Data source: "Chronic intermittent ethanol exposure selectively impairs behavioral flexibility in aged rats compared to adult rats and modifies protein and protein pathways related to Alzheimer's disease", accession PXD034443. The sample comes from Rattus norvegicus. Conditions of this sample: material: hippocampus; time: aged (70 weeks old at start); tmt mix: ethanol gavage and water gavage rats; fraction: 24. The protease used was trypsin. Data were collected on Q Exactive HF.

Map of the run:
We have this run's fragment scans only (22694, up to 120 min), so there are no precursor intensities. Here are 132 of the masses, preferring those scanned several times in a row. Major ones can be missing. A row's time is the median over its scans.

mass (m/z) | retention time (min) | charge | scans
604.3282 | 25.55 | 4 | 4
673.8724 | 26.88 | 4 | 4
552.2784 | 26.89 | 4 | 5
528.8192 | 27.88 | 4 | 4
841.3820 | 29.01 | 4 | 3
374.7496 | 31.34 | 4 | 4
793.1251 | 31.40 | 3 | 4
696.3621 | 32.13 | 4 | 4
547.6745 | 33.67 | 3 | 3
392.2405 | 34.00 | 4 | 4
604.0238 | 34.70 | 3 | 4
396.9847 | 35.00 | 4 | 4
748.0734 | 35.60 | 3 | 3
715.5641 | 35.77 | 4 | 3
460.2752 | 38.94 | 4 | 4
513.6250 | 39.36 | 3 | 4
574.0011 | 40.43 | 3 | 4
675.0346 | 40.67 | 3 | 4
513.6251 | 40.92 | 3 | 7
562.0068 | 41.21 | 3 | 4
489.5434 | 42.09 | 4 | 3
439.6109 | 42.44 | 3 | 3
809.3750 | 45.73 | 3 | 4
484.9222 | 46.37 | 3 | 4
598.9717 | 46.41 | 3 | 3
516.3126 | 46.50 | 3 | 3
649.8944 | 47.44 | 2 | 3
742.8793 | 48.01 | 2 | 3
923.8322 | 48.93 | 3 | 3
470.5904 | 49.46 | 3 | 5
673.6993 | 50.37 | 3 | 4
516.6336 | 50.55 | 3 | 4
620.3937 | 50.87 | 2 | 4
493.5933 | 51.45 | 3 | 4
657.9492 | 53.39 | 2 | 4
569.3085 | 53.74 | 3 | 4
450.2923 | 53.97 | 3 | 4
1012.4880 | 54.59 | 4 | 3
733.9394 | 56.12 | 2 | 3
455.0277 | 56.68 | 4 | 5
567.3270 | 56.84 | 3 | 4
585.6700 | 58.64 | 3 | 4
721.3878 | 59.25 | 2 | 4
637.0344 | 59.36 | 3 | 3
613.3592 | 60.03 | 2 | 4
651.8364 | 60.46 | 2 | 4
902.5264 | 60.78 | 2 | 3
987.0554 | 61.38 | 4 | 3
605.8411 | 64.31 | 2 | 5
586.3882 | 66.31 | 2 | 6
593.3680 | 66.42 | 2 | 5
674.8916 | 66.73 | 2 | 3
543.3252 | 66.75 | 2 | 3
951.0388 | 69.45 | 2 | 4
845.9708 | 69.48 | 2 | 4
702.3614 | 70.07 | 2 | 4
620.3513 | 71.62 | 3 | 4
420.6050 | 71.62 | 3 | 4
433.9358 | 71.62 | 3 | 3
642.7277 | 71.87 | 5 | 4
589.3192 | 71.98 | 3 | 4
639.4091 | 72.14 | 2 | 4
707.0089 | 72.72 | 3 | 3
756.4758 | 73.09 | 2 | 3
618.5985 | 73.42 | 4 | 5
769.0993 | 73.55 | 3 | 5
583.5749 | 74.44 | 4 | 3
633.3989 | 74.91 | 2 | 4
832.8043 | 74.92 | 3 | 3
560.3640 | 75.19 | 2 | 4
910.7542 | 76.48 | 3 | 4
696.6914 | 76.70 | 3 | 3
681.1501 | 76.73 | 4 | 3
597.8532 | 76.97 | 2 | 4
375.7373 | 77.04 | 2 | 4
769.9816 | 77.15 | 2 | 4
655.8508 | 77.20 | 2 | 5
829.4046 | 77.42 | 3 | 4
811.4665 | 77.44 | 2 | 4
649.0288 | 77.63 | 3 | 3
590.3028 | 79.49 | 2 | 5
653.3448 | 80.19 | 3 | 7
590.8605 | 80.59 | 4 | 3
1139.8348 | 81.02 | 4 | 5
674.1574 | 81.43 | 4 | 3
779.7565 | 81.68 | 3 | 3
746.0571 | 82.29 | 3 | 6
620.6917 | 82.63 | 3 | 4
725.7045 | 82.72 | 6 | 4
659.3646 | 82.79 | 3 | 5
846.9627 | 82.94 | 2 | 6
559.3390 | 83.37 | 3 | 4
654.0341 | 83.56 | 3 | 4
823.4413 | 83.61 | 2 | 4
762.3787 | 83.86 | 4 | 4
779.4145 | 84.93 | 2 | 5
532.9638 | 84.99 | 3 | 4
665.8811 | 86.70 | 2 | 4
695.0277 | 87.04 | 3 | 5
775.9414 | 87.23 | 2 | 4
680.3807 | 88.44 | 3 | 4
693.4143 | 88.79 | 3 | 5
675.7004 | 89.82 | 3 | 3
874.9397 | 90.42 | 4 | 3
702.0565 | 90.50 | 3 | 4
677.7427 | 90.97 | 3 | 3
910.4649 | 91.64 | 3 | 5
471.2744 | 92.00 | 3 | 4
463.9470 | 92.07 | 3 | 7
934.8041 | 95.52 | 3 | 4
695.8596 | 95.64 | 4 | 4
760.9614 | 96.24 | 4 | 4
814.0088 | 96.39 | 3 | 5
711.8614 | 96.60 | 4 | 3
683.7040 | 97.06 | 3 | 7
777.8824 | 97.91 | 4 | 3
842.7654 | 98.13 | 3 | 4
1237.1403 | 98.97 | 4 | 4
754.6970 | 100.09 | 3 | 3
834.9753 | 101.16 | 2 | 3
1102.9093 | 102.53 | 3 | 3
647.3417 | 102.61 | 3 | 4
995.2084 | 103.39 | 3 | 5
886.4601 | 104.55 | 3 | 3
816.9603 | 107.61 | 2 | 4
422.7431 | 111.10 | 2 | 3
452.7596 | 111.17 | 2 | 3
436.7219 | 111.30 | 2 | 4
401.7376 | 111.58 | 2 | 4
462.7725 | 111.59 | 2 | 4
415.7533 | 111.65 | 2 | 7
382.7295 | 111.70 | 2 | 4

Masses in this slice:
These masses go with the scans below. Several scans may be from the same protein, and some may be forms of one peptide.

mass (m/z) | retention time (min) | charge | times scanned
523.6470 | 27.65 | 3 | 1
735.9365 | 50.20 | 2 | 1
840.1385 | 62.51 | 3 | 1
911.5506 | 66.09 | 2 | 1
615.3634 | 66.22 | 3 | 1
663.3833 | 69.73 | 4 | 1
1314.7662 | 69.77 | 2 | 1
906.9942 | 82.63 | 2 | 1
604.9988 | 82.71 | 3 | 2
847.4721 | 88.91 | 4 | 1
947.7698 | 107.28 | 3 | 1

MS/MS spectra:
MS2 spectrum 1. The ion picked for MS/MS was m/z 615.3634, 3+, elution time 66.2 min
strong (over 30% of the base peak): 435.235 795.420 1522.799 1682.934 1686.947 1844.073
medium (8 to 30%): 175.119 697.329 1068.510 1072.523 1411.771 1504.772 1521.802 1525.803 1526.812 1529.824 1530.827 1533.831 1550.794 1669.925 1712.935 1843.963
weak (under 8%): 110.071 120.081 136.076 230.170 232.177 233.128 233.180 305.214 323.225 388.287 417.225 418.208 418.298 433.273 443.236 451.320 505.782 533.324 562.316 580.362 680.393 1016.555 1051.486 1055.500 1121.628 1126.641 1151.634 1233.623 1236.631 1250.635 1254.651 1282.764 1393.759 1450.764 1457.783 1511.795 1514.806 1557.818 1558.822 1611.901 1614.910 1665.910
Identified fragments: none made
Potential peptides: not identified

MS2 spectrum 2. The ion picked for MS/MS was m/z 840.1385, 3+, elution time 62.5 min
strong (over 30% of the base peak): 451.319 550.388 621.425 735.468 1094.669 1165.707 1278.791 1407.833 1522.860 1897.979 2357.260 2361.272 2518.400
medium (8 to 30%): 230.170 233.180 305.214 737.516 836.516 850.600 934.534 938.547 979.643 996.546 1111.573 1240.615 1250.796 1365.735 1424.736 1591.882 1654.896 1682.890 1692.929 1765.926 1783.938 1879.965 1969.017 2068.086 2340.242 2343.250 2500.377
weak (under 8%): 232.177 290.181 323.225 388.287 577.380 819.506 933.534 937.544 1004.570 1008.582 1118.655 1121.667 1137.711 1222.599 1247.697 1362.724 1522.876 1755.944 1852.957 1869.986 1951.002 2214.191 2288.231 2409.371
Identified fragments: 451.32 is y1 +K[TMTpro], 550.39 is y2 +V, 621.43 is y3 +A, 735.47 is y4 +N, 836.52 is y5 +T, 996.55 is y6 +C[Carbamidomethyl], 1111.57 is y7 +D, 1240.62 is y8 +E, 1424.74 is y10 +AI, 737.52 is b1 +[TMTpro]-K[TMTpro], 850.60 is b2 +L, 979.64 is b3 +E, 1094.67 is b4 +D, 1165.71 is b5 +A, 1278.79 is b6 +I, 1407.83 is b7 +E, 1522.86 is b8 +D, 1682.89 is b9 +C[Carbamidomethyl], 1783.94 is b10 +T, 1897.98 is b11 +N, 1969.02 is b12 +A, 2068.09 is b13 +V, 1222.60 is y8-18, 1765.93 is b10-18, 1879.97 is b11-18, 1951.00 is b12-18, 1137.71 is a5, 1250.80 is a6, 1654.90 is a9, 1755.94 is a10, 1869.99 is a11, 2518.40 is parent, 305.21 is tag ion
Potential peptides:
  [TMTpro]-K[TMTpro]LEDAIEDC[Carbamidomethyl]TNAVK[TMTpro] [99%]
Protein: DnaJ homolog subfamily C member 7 (Dnajc7, A0A0G2K435)

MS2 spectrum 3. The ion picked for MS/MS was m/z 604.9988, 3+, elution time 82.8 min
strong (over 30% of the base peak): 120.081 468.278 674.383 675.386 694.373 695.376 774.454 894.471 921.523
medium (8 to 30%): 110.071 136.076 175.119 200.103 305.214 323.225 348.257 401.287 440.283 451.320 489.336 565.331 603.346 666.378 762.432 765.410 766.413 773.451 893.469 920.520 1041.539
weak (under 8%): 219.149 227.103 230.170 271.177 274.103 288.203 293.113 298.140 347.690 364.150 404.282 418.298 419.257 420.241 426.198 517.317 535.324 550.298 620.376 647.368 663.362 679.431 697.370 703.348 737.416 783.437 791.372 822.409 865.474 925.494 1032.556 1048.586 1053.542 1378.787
Identified fragments: 175.12 is y1 +R, 288.20 is y2 +L, 401.29 is y3 +I, 603.35 is y5 +SD, 674.38 is y6 +A, 773.45 is y7 +V, 920.52 is y8 +F, 1048.59 is y9 +Q, 468.28 is b1 +[TMTpro]-Y, 565.33 is b2 +P, 694.37 is b3 +E, 765.41 is b4 +A, 893.47 is b5 +Q, 271.18 is y2-17, 440.28 is a1, 666.38 is a3, 737.42 is a4, 865.47 is a5, 200.10 is internal-AQ, 227.10 is internal-PE, 274.10 is internal-ASD, 298.14 is internal-PEA, 426.20 is internal-PEAQ, 120.08 is Imm-F, 136.08 is Imm-Y, 305.21 is tag ion
Potential peptides:
  [TMTpro]-YPEAQFVASDILR [99%]
Protein: DnaJ homolog subfamily C member 7 (Dnajc7, A0A0G2K435)

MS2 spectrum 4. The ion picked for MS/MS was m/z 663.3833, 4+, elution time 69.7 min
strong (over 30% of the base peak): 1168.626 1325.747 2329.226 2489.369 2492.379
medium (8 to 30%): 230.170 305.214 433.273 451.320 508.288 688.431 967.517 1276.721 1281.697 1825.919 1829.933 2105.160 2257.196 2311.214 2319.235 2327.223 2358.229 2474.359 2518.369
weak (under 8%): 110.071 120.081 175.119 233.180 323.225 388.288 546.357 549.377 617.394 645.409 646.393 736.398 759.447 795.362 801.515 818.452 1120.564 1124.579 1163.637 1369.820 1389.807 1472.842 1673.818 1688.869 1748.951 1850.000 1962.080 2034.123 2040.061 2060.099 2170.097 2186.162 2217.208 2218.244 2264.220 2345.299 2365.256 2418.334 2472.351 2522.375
Identified fragments: 451.32 is y1 +K[TMTpro], 1369.82 is y6, 1748.95 is y9 +LED[Cation:Na], 1850.00 is y10 +T, 2034.12 is y12 +AL, 2105.16 is y13 +A, 2218.24 is y14 +L, 433.27 is b1 +[TMTpro]-Q, 546.36 is b2 +L, 617.39 is b3 +A, 688.43 is b4 +A, 801.52 is b5 +L, 1281.70 is b9, 305.21 is tag ion
Potential peptides:
  [TMTpro]-QLAALTLEDEEEVK[TMTpro]K[TMTpro], carrying a sodium ion in place of a proton (+21.982 Da) at an undetermined site [90%]
Protein: 1-phosphatidylinositol 4,5-bisphosphate phosphodiesterase beta-1 (Plcb1, P10687)

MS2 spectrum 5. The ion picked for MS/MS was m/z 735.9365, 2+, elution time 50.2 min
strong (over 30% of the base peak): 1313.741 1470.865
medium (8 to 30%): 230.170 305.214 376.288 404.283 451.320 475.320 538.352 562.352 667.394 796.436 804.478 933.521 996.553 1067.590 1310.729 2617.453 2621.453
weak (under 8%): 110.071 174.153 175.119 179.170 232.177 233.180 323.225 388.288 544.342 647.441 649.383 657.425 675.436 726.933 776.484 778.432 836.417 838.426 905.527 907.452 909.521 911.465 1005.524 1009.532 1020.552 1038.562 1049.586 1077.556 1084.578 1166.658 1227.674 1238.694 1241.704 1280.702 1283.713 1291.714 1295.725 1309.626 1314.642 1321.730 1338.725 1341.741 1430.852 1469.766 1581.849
Identified fragments: 451.32 is y1 +K[TMTpro], 538.35 is y2 +S, 667.39 is y3 +E, 796.44 is y4 +E, 909.52 is y5 +L, 996.55 is y6 +S, 1067.59 is y7 +A, 404.28 is b1 +[TMTpro]-V, 475.32 is b2 +A, 562.35 is b3 +S, 675.44 is b4 +L, 804.48 is b5 +E, 933.52 is b6 +E, 1020.55 is b7 +S, 649.38 is y3-18, 778.43 is y4-18, 1049.59 is y7-18, 544.34 is b3-18, 657.43 is b4-18, 376.29 is a1, 647.44 is a4, 776.48 is a5, 905.53 is a6, 726.93 is parent-18^2, 1470.87 is parent, 305.21 is tag ion
Potential peptides:
  [TMTpro]-VASLEESK[TMTpro] [99%]
Protein: Cytoskeleton-associated protein 4 (Ckap4, D3ZH41)

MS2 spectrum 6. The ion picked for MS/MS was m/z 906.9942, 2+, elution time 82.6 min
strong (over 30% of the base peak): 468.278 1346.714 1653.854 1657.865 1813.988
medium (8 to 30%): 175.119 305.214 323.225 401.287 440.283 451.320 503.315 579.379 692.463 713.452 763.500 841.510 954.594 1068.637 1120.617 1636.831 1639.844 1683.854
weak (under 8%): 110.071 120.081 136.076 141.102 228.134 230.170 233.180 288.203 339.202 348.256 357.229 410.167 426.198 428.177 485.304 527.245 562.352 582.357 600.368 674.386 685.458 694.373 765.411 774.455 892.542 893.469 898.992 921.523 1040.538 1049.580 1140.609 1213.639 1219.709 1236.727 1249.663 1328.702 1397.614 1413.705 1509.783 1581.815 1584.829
The same neutral mass as scan 3, at another charge and at about the same time. Shared peaks include scan 3's b1, b3, b4, b5, y1, y2, y3 and y6.
Identified fragments: 175.12 is y1 +R, 288.20 is y2 +L, 401.29 is y3 +I, 674.39 is y6 +ASD, 468.28 is b1 +[TMTpro]-Y, 694.37 is b3 +PE, 765.41 is b4 +A, 893.47 is b5 +Q, 1040.54 is b6 +F, 440.28 is a1, 120.08 is Imm-F, 136.08 is Imm-Y, 305.21 is tag ion
Potential peptides:
  [TMTpro]-YPEAQFVASDILR [99%]
Protein: DnaJ homolog subfamily C member 7 (Dnajc7, A0A0G2K435)

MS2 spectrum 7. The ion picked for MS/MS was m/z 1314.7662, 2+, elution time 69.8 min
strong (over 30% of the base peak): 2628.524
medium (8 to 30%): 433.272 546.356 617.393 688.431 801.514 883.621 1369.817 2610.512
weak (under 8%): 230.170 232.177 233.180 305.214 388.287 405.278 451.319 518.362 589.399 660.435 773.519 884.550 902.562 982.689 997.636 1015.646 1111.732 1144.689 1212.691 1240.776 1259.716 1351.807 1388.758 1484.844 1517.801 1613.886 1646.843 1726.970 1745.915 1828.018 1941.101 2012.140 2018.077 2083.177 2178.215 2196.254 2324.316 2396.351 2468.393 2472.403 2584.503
Relative to scan 4, this peptide measures about 21.99 Da lighter. Recurring here: scan 4's b1, b2, b3, b4, b5, y1 and y6. Moved by the same mass: that scan's b9 to 1259.72, y9 to 1726.97, y10 to 1828.02, y12 to 2012.14, y13 to 2083.18.
Identified fragments: 451.32 is y1 +K[TMTpro], 883.62 is y2 +K[TMTpro], 982.69 is y3 +V, 1111.73 is y4 +E, 1240.78 is y5 +E, 1369.82 is y6 +E, 1484.84 is y7 +D, 1613.89 is y8 +E, 1726.97 is y9 +L, 1828.02 is y10 +T, 1941.10 is y11 +L, 2012.14 is y12 +A, 2083.18 is y13 +A, 2196.25 is y14 +L, 433.27 is b1 +[TMTpro]-Q, 546.36 is b2 +L, 617.39 is b3 +A, 688.43 is b4 +A, 801.51 is b5 +L, 902.56 is b6 +T, 1015.65 is b7 +L, 1144.69 is b8 +E, 1259.72 is b9 +D, 1388.76 is b10 +E, 1517.80 is b11 +E, 1646.84 is b12 +E, 1745.92 is b13 +V, 2178.22 is b14 +K[TMTpro], 1351.81 is y6-18, 884.55 is b6-18, 997.64 is b7-18, 405.28 is a1, 518.36 is a2, 589.40 is a3, 660.44 is a4, 773.52 is a5, 2628.52 is parent, 305.21 is tag ion
Potential peptides:
  [TMTpro]-QLAALTLEDEEEVK[TMTpro]K[TMTpro] [99%]
Protein: 1-phosphatidylinositol 4,5-bisphosphate phosphodiesterase beta-1 (Plcb1, P10687)

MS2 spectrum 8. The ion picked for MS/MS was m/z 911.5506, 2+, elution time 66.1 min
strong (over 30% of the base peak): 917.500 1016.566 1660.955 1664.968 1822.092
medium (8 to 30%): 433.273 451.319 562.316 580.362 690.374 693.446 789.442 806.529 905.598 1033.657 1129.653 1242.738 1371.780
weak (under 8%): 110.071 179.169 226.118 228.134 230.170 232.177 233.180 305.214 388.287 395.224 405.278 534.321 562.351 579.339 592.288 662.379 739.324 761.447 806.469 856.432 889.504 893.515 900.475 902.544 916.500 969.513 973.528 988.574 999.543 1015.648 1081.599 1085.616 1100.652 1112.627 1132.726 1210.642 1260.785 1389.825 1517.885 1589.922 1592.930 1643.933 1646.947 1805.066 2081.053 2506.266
Identified fragments: 451.32 is y1 +K[TMTpro], 580.36 is y2 +E, 693.45 is y3 +I, 806.53 is y4 +L, 905.60 is y5 +V, 1033.66 is y6 +Q, 1132.73 is y7 +V, 1260.79 is y8 +Q, 1389.83 is y9 +E, 433.27 is b1 +[TMTpro]-Q, 562.32 is b2 +E, 690.37 is b3 +Q, 789.44 is b4 +V, 917.50 is b5 +Q, 1016.57 is b6 +V, 1129.65 is b7 +L, 1242.74 is b8 +I, 1371.78 is b9 +E, 562.35 is y2-18, 1015.65 is y6-18, 900.48 is b5-17, 999.54 is b6-17, 1112.63 is b7-17, 405.28 is a1, 534.32 is a2, 662.38 is a3, 761.45 is a4, 889.50 is a5, 988.57 is a6, 902.54 is parent-18^2, 1822.09 is parent, 228.13 is internal-QV, 305.21 is tag ion
Potential peptides:
  [TMTpro]-QEQVQVLIEK[TMTpro] [99%]
Protein: 1-phosphatidylinositol 4,5-bisphosphate phosphodiesterase beta-1 (Plcb1, P10687)

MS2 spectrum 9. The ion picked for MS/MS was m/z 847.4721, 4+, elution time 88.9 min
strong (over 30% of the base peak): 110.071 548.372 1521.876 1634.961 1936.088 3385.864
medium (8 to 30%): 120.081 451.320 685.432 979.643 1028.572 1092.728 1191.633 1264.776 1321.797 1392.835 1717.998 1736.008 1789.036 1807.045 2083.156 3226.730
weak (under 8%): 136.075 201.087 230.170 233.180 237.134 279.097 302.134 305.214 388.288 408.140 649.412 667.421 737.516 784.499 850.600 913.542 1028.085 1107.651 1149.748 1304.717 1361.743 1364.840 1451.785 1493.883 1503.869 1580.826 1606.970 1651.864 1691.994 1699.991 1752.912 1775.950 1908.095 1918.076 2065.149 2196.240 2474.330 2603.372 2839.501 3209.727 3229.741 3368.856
Identified fragments: 451.32 is y1 +K[TMTpro], 548.37 is y2 +P, 685.43 is y3 +H, 784.50 is y4 +V, 913.54 is y5 +E, 1028.57 is y6 +D, 1191.63 is y7 +Y, 1304.72 is y8 +L, 1451.79 is y9 +F, 1580.83 is y10 +E, 1651.86 is y11 +A, 1752.91 is y12 +T, 737.52 is b1 +[TMTpro]-K[TMTpro], 850.60 is b2 +I, 979.64 is b3 +E, 1092.73 is b4 +I, 1149.75 is b5 +G, 1264.78 is b6 +D, 1321.80 is b7 +G, 1392.84 is b8 +A, 1521.88 is b9 +E, 1634.96 is b10 +L, 1736.01 is b11 +T, 1807.05 is b12 +A, 1936.09 is b13 +E, 2083.16 is b14 +F, 2196.24 is b15 +L, 2474.33 is b17 +YD, 2603.37 is b18 +E, 2839.50 is b20 +VH, 667.42 is y3-18, 1503.87 is b9-18, 1718.00 is b11-18, 1789.04 is b12-18, 1918.08 is b13-18, 2065.15 is b14-18, 1364.84 is a8, 1493.88 is a9, 1606.97 is a10, 1908.10 is a13, 201.09 is internal-AE, 237.13 is internal-VH, 279.10 is internal-YD, 302.13 is internal-TAE, 408.14 is internal-YDE, 110.07 is Imm-H, 120.08 is Imm-F, 136.08 is Imm-Y, 305.21 is tag ion
Potential peptides:
  [TMTpro]-K[TMTpro]IEIGDGAELTAEFLYDEVHPK[TMTpro] [99%]
Protein: Protein tyrosine kinase 9-like (A6-related protein) (Predicted), isoform CRA_a (Ptk9l_predicted, A6I2Q0)

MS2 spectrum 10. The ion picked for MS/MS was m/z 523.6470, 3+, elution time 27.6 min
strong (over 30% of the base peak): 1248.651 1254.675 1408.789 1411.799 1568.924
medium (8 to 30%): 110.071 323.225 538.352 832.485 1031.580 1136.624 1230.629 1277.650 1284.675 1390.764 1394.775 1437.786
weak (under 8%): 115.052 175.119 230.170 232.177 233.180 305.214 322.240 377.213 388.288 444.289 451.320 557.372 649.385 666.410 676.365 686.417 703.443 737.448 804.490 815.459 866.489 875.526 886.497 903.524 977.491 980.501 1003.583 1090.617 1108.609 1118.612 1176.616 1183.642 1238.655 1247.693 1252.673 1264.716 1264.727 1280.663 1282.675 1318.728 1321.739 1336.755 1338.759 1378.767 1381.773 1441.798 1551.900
Identified fragments: 451.32 is y1 +K[TMTpro], 538.35 is y2 +S, 666.41 is y3 +Q, 737.45 is y4 +A, 866.49 is y5 +E, 1108.61 is y7 +LE, 703.44 is b3 +[TMTpro]-RLE, 832.49 is b4 +E, 903.52 is b5 +A, 1031.58 is b6 +Q, 1118.61 is b7 +S, 649.39 is y3-17, 557.37 is b2-17, 686.42 is b3-17, 815.46 is b4-17, 886.50 is b5-17, 804.49 is a4, 875.53 is a5, 1003.58 is a6, 1090.62 is a7, 1568.92 is parent, 305.21 is tag ion
Potential peptides:
  [TMTpro]-RLEEAQSK[TMTpro] [90%]
Protein: 1-phosphatidylinositol 4,5-bisphosphate phosphodiesterase beta-1 (Plcb1, P10687)

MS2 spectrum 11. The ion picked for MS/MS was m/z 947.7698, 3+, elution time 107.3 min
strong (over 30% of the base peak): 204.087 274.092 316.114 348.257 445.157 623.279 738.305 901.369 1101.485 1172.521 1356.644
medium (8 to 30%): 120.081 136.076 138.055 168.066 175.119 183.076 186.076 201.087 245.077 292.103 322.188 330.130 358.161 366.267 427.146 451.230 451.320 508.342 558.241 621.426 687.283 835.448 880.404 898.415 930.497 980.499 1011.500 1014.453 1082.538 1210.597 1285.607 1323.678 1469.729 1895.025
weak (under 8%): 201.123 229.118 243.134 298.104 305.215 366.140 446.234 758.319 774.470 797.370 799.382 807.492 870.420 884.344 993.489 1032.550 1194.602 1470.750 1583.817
Identified fragments: 175.12 is y1 +R, 322.19 is y2 +F, 451.23 is y3 +E, 623.28 is y5 +GD, 738.31 is y6 +D, 901.37 is y7 +Y, 1014.45 is y8 +I, 1101.49 is y9 +S, 1172.52 is y10 +A, 1285.61 is y11 +L, 1356.64 is y12 +A, 1469.73 is y13 +L, 201.09 is b2 +[Acetyl]-SA, 330.13 is b3 +E, 445.16 is b4 +D, 558.24 is b5 +L, 687.28 is b6 +E, 758.32 is b7 +A, 884.34 is y7-17, 183.08 is b2-18, 427.15 is b4-18, 201.12 is internal-SI, 229.12 is internal-DL, 243.13 is internal-LE, 245.08 is internal-ED, 298.10 is internal-AED-18, 316.11 is internal-AED, 358.16 is internal-EDL, 120.08 is Imm-F, 136.08 is Imm-Y
Potential peptides:
  [Acetyl]-SAEDLEAQEDELLALASIYDGDEFR [99%]
Protein: E3 ubiquitin-protein ligase RNF14 (Rnf14, A6J3G1)

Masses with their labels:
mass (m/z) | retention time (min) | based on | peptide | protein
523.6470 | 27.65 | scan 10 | [TMTpro]-RLEEAQSK[TMTpro] | Plcb1
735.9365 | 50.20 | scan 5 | [TMTpro]-VASLEESK[TMTpro] | Ckap4
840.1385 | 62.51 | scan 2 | [TMTpro]-K[TMTpro]LEDAIEDC[Carbamidomethyl]TNAVK[TMTpro] | Dnajc7
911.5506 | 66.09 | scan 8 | [TMTpro]-QEQVQVLIEK[TMTpro] | Plcb1
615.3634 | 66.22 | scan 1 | unlabelled | -
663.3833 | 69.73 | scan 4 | [TMTpro]-QLAALTLEDEEEVK[TMTpro]K[TMTpro] + a sodium ion in place of a proton (+21.982 Da) (site open) | Plcb1
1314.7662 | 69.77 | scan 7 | [TMTpro]-QLAALTLEDEEEVK[TMTpro]K[TMTpro] | Plcb1
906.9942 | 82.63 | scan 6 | [TMTpro]-YPEAQFVASDILR | Dnajc7
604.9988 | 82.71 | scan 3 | [TMTpro]-YPEAQFVASDILR | Dnajc7
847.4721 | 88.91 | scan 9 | [TMTpro]-K[TMTpro]IEIGDGAELTAEFLYDEVHPK[TMTpro] | Protein tyrosine kinase 9-like (A6-related protein) (Predicted), isoform CRA_a (A6I2Q0)
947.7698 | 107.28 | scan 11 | [Acetyl]-SAEDLEAQEDELLALASIYDGDEFR | Rnf14

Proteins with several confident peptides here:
- Scans 2, 3 and 6: 2 peptides of DnaJ homolog subfamily C member 7 (Dnajc7, A0A0G2K435). These scans cover residues 277-289 and 394-407 of its 579 residues.
- Scans 4, 7, 8 and 10: 3 peptides of 1-phosphatidylinositol 4,5-bisphosphate phosphodiesterase beta-1 (Plcb1, P10687). These scans cover residues 268-277, 826-840 and 1112-1119 of its 1216 residues.